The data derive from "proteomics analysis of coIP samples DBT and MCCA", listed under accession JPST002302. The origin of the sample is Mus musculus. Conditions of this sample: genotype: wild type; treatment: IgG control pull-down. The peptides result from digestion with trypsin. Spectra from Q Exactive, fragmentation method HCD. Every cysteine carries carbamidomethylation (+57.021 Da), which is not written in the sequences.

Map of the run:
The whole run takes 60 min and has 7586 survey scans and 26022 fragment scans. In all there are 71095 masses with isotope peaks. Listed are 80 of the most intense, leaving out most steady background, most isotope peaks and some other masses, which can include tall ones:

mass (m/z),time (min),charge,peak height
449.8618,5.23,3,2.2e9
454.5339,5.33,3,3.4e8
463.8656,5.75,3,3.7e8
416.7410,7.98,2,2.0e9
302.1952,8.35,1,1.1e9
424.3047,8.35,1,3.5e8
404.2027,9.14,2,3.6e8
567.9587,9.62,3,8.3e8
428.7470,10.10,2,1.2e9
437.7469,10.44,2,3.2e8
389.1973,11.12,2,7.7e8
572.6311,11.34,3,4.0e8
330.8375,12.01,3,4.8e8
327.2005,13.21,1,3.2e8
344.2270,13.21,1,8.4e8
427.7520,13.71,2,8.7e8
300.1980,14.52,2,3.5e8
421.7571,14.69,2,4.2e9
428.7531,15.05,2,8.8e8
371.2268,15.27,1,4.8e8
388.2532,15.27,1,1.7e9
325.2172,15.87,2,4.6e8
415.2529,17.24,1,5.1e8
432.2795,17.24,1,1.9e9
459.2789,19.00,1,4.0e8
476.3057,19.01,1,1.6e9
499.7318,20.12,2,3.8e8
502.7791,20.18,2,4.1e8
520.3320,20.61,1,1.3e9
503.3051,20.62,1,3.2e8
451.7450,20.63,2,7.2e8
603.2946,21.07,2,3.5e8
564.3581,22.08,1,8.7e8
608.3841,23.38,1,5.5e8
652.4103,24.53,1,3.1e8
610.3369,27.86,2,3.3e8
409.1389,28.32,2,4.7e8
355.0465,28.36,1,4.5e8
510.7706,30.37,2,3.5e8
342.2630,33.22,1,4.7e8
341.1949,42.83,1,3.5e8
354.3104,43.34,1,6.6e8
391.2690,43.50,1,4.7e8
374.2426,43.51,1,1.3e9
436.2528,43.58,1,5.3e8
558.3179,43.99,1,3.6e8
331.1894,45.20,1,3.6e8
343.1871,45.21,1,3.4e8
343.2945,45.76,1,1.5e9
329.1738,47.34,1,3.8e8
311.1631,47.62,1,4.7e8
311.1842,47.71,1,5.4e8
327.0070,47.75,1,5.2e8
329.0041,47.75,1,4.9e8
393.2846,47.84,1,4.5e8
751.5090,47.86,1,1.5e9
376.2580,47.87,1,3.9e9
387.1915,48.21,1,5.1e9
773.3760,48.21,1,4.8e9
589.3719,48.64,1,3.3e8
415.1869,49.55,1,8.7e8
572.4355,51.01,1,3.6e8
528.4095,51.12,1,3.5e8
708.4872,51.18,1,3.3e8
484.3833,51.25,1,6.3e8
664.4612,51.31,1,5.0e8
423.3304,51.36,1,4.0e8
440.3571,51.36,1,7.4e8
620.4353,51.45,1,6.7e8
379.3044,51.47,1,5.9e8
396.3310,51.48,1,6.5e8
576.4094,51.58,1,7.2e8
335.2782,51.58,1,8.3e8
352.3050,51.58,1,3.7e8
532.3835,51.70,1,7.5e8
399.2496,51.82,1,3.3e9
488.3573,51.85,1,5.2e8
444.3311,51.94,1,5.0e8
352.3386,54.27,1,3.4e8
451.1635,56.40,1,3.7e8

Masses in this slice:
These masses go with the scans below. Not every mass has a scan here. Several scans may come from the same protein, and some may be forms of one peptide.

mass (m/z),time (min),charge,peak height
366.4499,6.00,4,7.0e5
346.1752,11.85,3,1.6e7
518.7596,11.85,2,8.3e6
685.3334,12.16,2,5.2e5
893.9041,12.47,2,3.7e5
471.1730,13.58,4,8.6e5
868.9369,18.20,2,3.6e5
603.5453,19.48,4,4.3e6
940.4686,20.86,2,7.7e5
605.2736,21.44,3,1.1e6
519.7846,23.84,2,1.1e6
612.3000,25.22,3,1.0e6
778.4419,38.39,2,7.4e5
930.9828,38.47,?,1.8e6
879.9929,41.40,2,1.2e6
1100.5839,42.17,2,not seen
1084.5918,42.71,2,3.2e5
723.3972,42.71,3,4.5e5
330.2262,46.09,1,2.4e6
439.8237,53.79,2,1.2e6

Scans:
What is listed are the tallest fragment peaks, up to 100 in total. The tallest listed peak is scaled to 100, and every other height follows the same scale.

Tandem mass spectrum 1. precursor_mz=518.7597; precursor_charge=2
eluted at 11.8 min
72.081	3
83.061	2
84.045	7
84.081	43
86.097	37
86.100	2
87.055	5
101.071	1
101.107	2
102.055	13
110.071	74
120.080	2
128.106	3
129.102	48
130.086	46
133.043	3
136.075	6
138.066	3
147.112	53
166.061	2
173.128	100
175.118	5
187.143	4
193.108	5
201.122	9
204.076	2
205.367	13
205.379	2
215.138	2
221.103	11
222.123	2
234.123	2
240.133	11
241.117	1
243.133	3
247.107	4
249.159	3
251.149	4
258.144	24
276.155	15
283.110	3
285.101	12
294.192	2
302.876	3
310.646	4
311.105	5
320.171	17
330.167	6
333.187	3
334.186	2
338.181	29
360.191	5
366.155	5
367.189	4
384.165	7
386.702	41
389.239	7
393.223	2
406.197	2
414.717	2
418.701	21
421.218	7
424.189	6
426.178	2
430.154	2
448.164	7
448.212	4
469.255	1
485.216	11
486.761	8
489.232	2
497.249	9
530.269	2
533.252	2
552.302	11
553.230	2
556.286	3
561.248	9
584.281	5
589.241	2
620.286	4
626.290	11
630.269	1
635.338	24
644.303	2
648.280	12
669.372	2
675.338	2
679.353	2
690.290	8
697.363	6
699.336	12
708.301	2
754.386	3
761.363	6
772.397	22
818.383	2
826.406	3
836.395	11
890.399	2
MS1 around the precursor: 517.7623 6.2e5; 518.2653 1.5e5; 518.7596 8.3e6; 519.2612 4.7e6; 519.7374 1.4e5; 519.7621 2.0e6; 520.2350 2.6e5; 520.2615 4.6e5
Best match: SLHM(ox)YLEK - 99%
Source protein: Enoyl-CoA delta isomerase 1, mitochondrial (Eci1, P42125)
Fragment matches: 84.045 -> imm(E-H2O); 84.081 -> imm(K-NH3); 86.097 -> imm(L/I); 101.107 -> imm(K); 102.055 -> imm(E); 110.071 -> imm(H); 129.102 -> y1-H2O; 130.086 -> y1-NH3; 136.075 -> imm(Y); 147.112 -> y1; 173.128 -> a2; 201.122 -> b2; 215.138 -> LE-CO internal; 243.133 -> LE internal; 251.149 -> LH internal; 258.144 -> y2-H2O; 276.155 -> y2; 283.110 -> M(ox)Y-CO internal; 285.101 -> HM(ox) internal; 311.105 -> M(ox)Y internal; 320.171 -> b3-H2O; 338.181 -> b3; 386.702 -> y6-CH4SO(2+); 389.239 -> y3; 406.197 -> YLE internal; 418.701 -> y6(2+); 421.218 -> b4-CH4SO; 424.189 -> M(ox)YL internal; 448.164 -> HM(ox)Y internal; 485.216 -> b4; 486.761 -> precursor-CH4SO(2+); 552.302 -> y4; 553.230 -> M(ox)YLE internal; 561.248 -> LHM(ox)Y internal; 584.281 -> b5-CH4SO; 620.286 -> a5; 630.269 -> b5-H2O; 635.338 -> y5-CH4SO; 648.280 -> b5; 697.363 -> b6-CH4SO; 699.336 -> y5; 761.363 -> b6; 772.397 -> y6-CH4SO; 818.383 -> y6-H2O; 826.406 -> b7-CH4SO; 836.395 -> y6; 890.399 -> b7

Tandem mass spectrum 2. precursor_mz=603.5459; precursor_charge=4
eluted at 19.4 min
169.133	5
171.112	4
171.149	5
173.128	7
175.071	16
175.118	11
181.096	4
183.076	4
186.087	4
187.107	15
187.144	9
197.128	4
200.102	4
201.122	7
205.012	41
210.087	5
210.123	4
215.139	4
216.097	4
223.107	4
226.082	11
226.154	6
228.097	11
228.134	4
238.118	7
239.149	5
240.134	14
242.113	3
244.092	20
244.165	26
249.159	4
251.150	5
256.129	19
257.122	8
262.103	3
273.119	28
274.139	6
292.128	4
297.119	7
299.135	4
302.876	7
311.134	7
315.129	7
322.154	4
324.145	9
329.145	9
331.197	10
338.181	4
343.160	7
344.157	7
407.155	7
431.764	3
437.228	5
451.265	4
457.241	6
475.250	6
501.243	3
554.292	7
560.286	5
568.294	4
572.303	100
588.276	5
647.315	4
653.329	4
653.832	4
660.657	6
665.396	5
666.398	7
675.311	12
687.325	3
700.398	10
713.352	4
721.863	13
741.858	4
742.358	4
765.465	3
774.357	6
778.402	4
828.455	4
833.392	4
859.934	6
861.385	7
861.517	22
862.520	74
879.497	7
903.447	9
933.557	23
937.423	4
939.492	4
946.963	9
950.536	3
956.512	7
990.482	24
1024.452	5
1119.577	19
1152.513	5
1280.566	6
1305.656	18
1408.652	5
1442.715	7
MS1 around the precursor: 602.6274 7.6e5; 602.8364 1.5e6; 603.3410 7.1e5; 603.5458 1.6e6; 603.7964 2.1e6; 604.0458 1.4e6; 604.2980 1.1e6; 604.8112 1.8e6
Best match: ASSSVSSSYLHWYQQKPGSSPK - 99%
Source protein: Immunoglobulin kappa variable 4-74 (Igkv4-74, A0A0B4J1I3)
Fragment matches: 226.154 -> y2-H2O; 228.097 -> b3-H2O; 242.113 -> PGS internal; 244.092 -> SSS-H2O internal; 244.165 -> y2; 256.129 -> SSV-H2O internal; 262.103 -> SSS internal; 274.139 -> SSV internal; 315.129 -> b4-H2O; 329.145 -> PGSS internal; 331.197 -> y3; 437.228 -> LHW internal; 457.241 -> y5-H2O; 475.250 -> y5; 501.243 -> SYLH internal; 554.292 -> y6-H2O; 572.303 -> y6; 653.329 -> y11(2+); 653.832 -> y11(2+) 13C; 660.657 -> y17(3+); 700.398 -> y7; 713.352 -> y12-NH3(2+); 721.863 -> y12(2+); 778.402 -> y13(2+); 828.455 -> y8; 859.934 -> y14(2+); 903.447 -> y15(2+); 939.492 -> y9-NH3; 946.963 -> y16(2+); 956.512 -> y9; 990.482 -> y17(2+); 1119.577 -> y10; 1305.656 -> y11; 1442.715 -> y12

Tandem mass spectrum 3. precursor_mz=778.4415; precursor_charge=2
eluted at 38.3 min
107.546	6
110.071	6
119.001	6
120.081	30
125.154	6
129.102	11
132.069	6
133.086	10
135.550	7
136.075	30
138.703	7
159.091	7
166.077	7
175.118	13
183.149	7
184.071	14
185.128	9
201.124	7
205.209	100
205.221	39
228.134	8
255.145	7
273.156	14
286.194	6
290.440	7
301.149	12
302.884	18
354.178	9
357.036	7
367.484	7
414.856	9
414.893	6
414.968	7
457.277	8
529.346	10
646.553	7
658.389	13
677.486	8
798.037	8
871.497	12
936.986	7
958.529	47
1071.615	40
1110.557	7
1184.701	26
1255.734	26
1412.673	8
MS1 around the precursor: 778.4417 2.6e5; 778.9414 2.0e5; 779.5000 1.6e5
Best match: GSGVALLSNVEQLLR - 99%
Source protein: Trimeric intracellular cation channel type A (Tmem38a, Q3TMP8)
Fragment matches: 175.118 -> y1; 184.071 -> b3-H2O; 228.134 -> GVA internal; 273.156 -> a4; 301.149 -> b4; 354.178 -> b5-H2O; 529.346 -> y4; 658.389 -> y5; 871.497 -> y7; 958.529 -> y8; 1071.615 -> y9; 1184.701 -> y10; 1255.734 -> y11

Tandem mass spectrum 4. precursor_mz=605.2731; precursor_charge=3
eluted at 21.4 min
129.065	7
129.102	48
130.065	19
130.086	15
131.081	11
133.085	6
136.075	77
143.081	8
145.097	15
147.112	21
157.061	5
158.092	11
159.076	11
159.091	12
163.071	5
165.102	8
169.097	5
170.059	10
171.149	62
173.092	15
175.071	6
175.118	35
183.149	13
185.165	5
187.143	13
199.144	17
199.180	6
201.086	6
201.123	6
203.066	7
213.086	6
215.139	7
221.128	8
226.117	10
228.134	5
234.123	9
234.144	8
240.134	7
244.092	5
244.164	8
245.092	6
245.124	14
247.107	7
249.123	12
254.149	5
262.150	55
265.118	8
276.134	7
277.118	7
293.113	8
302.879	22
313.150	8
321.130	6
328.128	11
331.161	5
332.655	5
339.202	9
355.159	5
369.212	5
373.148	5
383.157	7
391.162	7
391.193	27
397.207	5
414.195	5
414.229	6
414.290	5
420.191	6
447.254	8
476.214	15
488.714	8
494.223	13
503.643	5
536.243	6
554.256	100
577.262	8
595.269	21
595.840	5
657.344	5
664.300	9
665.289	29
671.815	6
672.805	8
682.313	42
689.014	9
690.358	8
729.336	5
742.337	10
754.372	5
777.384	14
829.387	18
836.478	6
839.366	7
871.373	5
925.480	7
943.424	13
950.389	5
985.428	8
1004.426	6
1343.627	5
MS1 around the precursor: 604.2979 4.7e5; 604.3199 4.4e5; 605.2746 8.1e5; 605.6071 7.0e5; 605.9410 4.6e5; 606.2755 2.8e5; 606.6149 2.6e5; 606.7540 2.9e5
Best match: SDKYTFENFQYESR - 99%
Source protein: Myozenin-2 (Myoz2, Q9JJW5)
Fragment matches: 136.075 -> imm(Y); 158.092 -> y1-NH3; 175.071 -> a2; 175.118 -> y1; 203.066 -> b2; 221.128 -> TF-CO internal; 244.092 -> EN internal; 245.124 -> y2-NH3; 247.107 -> YT-H2O internal; 249.123 -> TF internal; 262.150 -> y2; 265.118 -> YT internal; 276.134 -> FQ internal; 277.118 -> FE internal; 293.113 -> YE internal; 313.150 -> b3-H2O; 331.161 -> b3; 332.655 -> y5-H2O(2+); 373.148 -> FEN-H2O internal; 391.162 -> FEN internal; 391.193 -> y3; 476.214 -> b4-H2O; 494.223 -> b4; 536.243 -> y4-H2O; 554.256 -> y4; 577.262 -> b5-H2O; 595.269 -> b5; 664.300 -> y5-H2O; 665.289 -> y5-NH3; 682.313 -> y5; 742.337 -> b6; 829.387 -> y6; 871.373 -> b7; 943.424 -> y7; 985.428 -> b8

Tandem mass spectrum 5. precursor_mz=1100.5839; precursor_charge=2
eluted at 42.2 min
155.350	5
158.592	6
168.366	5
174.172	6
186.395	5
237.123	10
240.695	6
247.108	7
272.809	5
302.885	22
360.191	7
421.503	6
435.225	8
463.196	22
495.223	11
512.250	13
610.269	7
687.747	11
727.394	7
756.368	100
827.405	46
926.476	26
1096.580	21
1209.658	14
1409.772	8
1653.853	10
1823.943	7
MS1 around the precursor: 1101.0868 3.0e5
Best match: YTIGLNESLLGIVAPFW(diox)FK - 40%
Source protein: Enoyl-CoA delta isomerase 1, mitochondrial (Eci1, P42125), if the peptide is right
Fragment matches: 237.123 -> a2; 247.108 -> b2-H2O; 360.191 -> b3-H2O; 435.225 -> b4; 463.196 -> PFW(diox) internal; 495.223 -> y3-NH3; 512.250 -> y3; 610.269 -> PFW(diox)F internal; 756.368 -> y5; 827.405 -> y6; 926.476 -> y7; 1096.580 -> y9; 1209.658 -> y10; 1409.772 -> y12

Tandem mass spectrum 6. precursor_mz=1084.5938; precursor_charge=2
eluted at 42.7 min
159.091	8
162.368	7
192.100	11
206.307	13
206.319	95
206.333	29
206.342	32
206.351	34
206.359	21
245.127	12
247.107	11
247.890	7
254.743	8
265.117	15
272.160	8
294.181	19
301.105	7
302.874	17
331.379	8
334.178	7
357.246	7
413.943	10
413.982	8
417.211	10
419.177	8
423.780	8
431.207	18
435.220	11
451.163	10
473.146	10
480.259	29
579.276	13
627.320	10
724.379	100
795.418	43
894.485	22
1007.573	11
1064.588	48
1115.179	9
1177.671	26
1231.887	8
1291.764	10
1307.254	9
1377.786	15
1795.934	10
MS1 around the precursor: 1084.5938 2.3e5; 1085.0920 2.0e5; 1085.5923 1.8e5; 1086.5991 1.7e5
Best match: YTIGLNESLLGIVAPFWFK - 99%
Source protein: Enoyl-CoA delta isomerase 1, mitochondrial (Eci1, P42125)
Fragment matches: 159.091 -> imm(W); 245.127 -> PF internal; 247.107 -> b2-H2O; 265.117 -> b2; 272.160 -> TIG internal; 294.181 -> y2; 417.211 -> b4-H2O; 431.207 -> PFW internal; 435.220 -> b4; 480.259 -> y3; 627.320 -> y4; 724.379 -> y5; 795.418 -> y6; 894.485 -> y7; 1007.573 -> y8; 1064.588 -> y9; 1177.671 -> y10; 1377.786 -> y12

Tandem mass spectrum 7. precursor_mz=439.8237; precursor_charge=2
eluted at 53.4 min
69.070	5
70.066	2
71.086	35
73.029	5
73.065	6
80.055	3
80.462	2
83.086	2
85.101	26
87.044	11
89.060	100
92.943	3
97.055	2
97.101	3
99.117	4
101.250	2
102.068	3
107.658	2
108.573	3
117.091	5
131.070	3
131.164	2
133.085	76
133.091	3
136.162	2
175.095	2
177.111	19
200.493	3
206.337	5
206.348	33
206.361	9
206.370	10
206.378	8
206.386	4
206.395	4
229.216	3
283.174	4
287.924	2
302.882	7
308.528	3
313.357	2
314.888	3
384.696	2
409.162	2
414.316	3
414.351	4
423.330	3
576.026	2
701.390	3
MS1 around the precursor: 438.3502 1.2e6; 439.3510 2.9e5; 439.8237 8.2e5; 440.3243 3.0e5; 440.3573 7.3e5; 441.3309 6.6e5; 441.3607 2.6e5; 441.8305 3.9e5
Best match: unassigned

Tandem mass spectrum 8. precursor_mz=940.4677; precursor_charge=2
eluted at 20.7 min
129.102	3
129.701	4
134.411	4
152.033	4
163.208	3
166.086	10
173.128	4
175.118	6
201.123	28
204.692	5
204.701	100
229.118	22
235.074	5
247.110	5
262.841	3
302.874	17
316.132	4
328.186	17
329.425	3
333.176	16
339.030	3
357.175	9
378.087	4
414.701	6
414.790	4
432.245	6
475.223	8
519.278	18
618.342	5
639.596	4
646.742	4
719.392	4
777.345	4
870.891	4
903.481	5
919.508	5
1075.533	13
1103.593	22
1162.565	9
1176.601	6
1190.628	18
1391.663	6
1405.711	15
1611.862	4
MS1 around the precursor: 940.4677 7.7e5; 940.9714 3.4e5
Best match: DIVM(ox)SQSPSSLTVSVGEK - 75%
Fragment matches: 129.102 -> y1-H2O; 201.123 -> a2; 229.118 -> b2; 235.074 -> M(ox)S internal; 247.110 -> VM(ox) internal; 328.186 -> b3; 333.176 -> y3; 432.245 -> y4; 475.223 -> b4; 519.278 -> y5; 618.342 -> y6; 719.392 -> y7; 777.345 -> b7; 919.508 -> y9; 1103.593 -> y11; 1190.628 -> y12; 1405.711 -> y14

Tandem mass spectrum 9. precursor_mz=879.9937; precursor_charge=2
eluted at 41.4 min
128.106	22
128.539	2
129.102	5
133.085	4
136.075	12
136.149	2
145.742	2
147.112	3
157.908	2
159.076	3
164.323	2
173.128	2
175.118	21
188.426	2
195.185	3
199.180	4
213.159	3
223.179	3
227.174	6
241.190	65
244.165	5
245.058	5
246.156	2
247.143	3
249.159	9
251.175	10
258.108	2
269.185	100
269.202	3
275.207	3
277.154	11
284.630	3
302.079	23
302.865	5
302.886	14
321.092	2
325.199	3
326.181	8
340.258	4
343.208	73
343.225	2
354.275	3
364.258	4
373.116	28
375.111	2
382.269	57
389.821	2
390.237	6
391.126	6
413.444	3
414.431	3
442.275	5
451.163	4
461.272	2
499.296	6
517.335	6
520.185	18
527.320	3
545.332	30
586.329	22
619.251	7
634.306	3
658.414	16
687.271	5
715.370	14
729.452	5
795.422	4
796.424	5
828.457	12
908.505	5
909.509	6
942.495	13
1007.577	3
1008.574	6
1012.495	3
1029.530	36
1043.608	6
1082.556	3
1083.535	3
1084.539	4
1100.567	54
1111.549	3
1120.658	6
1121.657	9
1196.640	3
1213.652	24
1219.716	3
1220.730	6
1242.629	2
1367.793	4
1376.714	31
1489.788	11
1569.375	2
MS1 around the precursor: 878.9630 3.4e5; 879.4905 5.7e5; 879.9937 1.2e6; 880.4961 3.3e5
Best match: LLIYRASNLESGVPAR - 99%
Source protein: a variant or close relative of Ig kappa chain V-III region PC 6684 (P01670)
Fragment matches: 136.075 -> imm(Y); 175.118 -> y1; 199.180 -> a2; 227.174 -> b2; 246.156 -> y2; 325.199 -> y3-H2O; 326.181 -> y3-NH3; 340.258 -> b3; 343.208 -> y3; 390.237 -> LIY internal; 442.275 -> y4; 499.296 -> y5; 586.329 -> y6; 715.370 -> y7; 828.457 -> y8; 942.495 -> y9; 1012.495 -> y10-NH3; 1029.530 -> y10; 1082.556 -> y11-H2O; 1083.535 -> y11-NH3; 1100.567 -> y11

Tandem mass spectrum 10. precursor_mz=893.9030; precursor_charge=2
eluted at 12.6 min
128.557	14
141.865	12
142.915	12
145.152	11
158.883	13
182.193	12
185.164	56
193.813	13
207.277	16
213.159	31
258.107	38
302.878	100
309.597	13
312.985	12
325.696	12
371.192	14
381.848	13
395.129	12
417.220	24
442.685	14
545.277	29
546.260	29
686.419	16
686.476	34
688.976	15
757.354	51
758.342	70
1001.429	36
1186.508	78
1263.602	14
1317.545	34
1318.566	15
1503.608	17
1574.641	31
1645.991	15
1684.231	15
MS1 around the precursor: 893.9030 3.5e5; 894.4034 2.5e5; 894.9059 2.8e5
Best match: LVAGEMGQNEPDQ(deam)GGQR - 60%; or LVAGEMGQN(deam)EPDQGGQR - 30%
Source protein: 3-hydroxyacyl-CoA dehydrogenase type-2 (Hsd17b10, O08756)
Fragment matches, assuming the first: 185.164 -> a2; 213.159 -> b2; 258.107 -> AGE internal; 417.220 -> y4; 546.260 -> y5; 758.342 -> y7; 1001.429 -> y9; 1186.508 -> y11; 1317.545 -> y12; 1503.608 -> y14; 1574.641 -> y15

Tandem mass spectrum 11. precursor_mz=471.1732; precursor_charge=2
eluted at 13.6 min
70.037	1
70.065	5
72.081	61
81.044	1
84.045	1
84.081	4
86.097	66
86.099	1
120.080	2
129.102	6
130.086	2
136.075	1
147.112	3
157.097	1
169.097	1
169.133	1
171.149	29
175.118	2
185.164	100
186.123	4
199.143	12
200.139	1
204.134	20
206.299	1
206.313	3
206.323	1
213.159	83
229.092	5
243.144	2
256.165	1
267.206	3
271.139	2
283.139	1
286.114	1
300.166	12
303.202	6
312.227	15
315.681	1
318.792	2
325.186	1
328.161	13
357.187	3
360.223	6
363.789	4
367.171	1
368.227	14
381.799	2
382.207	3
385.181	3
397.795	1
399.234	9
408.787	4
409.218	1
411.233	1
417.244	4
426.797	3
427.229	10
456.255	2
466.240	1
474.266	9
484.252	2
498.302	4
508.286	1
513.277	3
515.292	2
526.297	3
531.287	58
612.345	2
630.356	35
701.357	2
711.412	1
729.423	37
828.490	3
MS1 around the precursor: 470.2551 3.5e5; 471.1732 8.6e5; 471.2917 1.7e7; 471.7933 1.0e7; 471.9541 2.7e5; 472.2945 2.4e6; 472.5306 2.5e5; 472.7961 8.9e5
Best match: not identified

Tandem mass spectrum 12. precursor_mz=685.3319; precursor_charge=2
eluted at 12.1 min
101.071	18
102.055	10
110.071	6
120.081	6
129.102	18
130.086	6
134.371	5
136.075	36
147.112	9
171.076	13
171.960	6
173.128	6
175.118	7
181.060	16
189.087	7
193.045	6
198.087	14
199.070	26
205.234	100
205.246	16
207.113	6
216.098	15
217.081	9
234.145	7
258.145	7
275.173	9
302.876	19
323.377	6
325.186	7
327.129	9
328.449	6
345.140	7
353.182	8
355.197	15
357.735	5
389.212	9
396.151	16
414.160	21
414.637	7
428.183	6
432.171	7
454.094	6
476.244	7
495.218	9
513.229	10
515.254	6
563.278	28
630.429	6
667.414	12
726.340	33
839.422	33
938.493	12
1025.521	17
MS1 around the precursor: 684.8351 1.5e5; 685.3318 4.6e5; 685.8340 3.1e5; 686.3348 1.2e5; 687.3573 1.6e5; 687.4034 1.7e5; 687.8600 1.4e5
Best match: (ac)-SSQSVLYSSNQK - 85%
Source protein: Vk protein (Vk, A0N262)
Fragment matches: 101.071 -> imm(Q); 102.055 -> a1; 129.102 -> y1-H2O; 130.086 -> y1-NH3; 136.075 -> imm(Y); 147.112 -> y1; 189.087 -> a2; 198.087 -> SQ-H2O internal; 199.070 -> b2-H2O; 216.098 -> SQ internal; 217.081 -> b2; 258.145 -> y2-NH3; 275.173 -> y2; 327.129 -> b3-H2O; 345.140 -> b3; 389.212 -> y3; 414.160 -> b4-H2O; 432.171 -> b4; 476.244 -> y4; 513.229 -> b5-H2O; 563.278 -> y5; 726.340 -> y6; 839.422 -> y7; 938.493 -> y8; 1025.521 -> y9

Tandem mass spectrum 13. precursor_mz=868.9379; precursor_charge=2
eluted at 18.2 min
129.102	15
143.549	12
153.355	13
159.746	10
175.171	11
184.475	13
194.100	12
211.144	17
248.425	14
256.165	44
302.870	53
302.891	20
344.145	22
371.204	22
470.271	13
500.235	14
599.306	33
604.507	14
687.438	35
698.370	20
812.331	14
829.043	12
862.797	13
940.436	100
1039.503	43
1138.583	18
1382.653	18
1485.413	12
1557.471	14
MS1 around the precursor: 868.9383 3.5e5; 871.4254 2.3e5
Best match: VGVVDEVVPEDQ(deam)VHSK - 90%
Source protein: Enoyl-CoA delta isomerase 1, mitochondrial (Eci1, P42125)
Fragment matches: 129.102 -> a2; 256.165 -> b3; 344.145 -> VDE internal; 371.204 -> y3; 470.271 -> y4; 599.306 -> b6; 698.370 -> b7; 940.436 -> y8; 1039.503 -> y9; 1382.653 -> y12

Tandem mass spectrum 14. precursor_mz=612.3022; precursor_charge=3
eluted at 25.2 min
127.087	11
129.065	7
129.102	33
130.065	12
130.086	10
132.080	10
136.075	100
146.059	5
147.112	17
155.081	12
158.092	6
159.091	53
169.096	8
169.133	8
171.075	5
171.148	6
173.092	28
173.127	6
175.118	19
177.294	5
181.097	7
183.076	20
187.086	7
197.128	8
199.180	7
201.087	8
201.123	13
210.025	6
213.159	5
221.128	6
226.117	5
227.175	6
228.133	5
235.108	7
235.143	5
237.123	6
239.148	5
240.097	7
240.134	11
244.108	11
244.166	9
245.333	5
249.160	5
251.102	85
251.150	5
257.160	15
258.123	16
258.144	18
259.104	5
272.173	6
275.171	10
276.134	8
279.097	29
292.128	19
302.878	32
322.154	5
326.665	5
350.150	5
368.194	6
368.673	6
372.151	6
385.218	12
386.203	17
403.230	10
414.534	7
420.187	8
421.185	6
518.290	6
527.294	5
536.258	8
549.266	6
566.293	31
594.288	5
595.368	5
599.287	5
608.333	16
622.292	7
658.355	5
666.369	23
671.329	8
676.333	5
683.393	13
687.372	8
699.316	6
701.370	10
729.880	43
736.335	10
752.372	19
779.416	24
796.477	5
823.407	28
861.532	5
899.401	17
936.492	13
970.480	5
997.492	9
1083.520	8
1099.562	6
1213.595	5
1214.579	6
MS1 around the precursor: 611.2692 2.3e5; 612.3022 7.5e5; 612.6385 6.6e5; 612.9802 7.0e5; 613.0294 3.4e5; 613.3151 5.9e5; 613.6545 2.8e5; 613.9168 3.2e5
Best match: (ac)-ASGNIHNYLAWYQQK - 85%
Source protein: Pterin-mimicking anti-idiotope kappa chain variable region (Q920E6)
Fragment matches: 129.102 -> y1-H2O; 130.086 -> y1-NH3; 136.075 -> imm(Y); 147.112 -> y1; 159.091 -> imm(W); 173.092 -> a2; 183.076 -> b2-H2O; 201.087 -> b2; 240.097 -> b3-H2O; 257.160 -> y2-H2O; 258.144 -> y2-NH3; 259.104 -> SGN internal; 275.171 -> y2; 368.673 -> b7(2+); 372.151 -> b4; 385.218 -> y3-H2O; 386.203 -> y3-NH3; 403.230 -> y3; 420.187 -> YQQ internal; 421.185 -> AWY internal; 549.266 -> y4-NH3; 566.293 -> y4; 622.292 -> b6; 736.335 -> b7; 752.372 -> y5; 823.407 -> y6; 899.401 -> b8; 936.492 -> y7; 1083.520 -> b10; 1099.562 -> y8; 1213.595 -> y9

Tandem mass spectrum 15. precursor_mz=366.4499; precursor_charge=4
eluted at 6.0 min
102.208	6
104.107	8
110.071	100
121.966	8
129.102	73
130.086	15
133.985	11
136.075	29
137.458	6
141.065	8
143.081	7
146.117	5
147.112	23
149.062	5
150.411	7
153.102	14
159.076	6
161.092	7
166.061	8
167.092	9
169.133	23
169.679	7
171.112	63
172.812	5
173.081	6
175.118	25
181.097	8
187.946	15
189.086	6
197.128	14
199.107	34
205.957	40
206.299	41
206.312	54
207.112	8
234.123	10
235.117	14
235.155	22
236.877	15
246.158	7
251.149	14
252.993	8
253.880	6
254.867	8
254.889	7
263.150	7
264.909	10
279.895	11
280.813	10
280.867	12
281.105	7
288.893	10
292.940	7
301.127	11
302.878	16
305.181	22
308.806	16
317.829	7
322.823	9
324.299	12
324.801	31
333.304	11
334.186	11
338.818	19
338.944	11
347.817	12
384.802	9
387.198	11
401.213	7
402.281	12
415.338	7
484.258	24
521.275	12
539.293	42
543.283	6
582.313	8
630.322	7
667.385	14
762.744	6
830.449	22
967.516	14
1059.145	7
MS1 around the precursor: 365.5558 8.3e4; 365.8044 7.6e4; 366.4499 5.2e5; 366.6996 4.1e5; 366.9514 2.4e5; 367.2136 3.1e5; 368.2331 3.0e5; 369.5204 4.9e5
Best match: TPTPVHYKPHGTK - 99%
Source protein: Large ribosomal subunit protein bL28m (Mrpl28, Q9D1B9)
Fragment matches: 110.071 -> imm(H); 129.102 -> y1-H2O; 130.086 -> y1-NH3; 136.075 -> imm(Y); 147.112 -> y1; 171.112 -> a2; 181.097 -> b2-H2O; 199.107 -> b2; 305.181 -> y3; 334.186 -> PVH internal; 484.258 -> y8(2+); 539.293 -> y5; 582.313 -> y10(2+); 667.385 -> y6; 830.449 -> y7; 967.516 -> y8

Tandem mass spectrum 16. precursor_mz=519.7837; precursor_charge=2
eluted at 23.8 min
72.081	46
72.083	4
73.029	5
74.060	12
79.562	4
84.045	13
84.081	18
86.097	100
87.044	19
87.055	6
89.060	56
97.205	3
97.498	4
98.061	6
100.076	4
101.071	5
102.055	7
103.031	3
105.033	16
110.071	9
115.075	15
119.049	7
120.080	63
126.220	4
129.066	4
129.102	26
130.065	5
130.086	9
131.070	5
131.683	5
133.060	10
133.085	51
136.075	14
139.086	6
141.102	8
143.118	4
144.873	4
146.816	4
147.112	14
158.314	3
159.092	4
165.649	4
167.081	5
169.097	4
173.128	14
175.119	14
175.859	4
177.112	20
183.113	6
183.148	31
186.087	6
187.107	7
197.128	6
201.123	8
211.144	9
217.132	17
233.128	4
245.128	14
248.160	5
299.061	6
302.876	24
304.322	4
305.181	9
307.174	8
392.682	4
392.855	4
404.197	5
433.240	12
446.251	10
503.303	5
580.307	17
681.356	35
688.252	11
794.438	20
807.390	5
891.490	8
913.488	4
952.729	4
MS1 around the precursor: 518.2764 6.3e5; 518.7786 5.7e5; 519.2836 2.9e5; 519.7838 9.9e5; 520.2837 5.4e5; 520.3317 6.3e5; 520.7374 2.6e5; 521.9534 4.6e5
Best match: FPLTFGAGTK - 99%
Source protein: Immmunoglobulin light chain variable region (U5JE44)
Fragment matches: 74.060 -> imm(T); 84.081 -> imm(K-NH3); 86.097 -> imm(L/I); 120.080 -> imm(F); 129.102 -> y1-H2O; 130.086 -> y1-NH3; 147.112 -> y1; 186.087 -> GAG internal; 217.132 -> a2; 245.128 -> b2; 248.160 -> y2; 305.181 -> y3; 433.240 -> y5; 446.251 -> y9(2+); 580.307 -> y6; 681.356 -> y7; 794.438 -> y8; 891.490 -> y9

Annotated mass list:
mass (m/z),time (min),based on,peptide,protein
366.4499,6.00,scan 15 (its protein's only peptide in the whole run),TPTPVHYKPHGTK,Mrpl28 (rests on one peptide)
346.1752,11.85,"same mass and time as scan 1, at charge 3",SLHM(ox)YLEK,Eci1
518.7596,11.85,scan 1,SLHM(ox)YLEK,Eci1
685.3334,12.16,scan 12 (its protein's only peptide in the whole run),(ac)-SSQSVLYSSNQK,Vk protein (A0N262) (rests on one peptide)
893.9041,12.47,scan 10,LVAGEMGQNEPDQ(deam)GGQR (site uncertain),Hsd17b10
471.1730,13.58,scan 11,unassigned,-
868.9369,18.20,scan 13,VGVVDEVVPEDQ(deam)VHSK,Eci1
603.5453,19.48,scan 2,ASSSVSSSYLHWYQQKPGSSPK,Igkv4-74
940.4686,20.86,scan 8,DIVM(ox)SQSPSSLTVSVGEK (uncertain),-
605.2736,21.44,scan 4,SDKYTFENFQYESR,Myoz2
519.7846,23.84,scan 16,FPLTFGAGTK,Immmunoglobulin light chain variable region (U5JE44)
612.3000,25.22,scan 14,(ac)-ASGNIHNYLAWYQQK,Pterin-mimicking anti-idiotope kappa chain variable region (Q920E6)
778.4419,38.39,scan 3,GSGVALLSNVEQLLR,Tmem38a
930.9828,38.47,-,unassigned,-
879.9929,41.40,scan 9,LLIYRASNLESGVPAR,a variant or close relative of Ig kappa chain V-III region PC 6684 (P01670)
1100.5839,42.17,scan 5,YTIGLNESLLGIVAPFW(diox)FK (only a guess),"Eci1, if the peptide is right"
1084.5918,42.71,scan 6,YTIGLNESLLGIVAPFWFK,Eci1
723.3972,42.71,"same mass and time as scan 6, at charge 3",YTIGLNESLLGIVAPFWFK,Eci1
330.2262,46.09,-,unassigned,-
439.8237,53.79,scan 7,unassigned,-

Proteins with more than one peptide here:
- Scans 1, 6 and 13: 3 peptides of Enoyl-CoA delta isomerase 1, mitochondrial (Eci1, P42125). These scans cover residues 159-177, 207-222 and 276-283 of its 289 residues. Scan 5 may belong here too.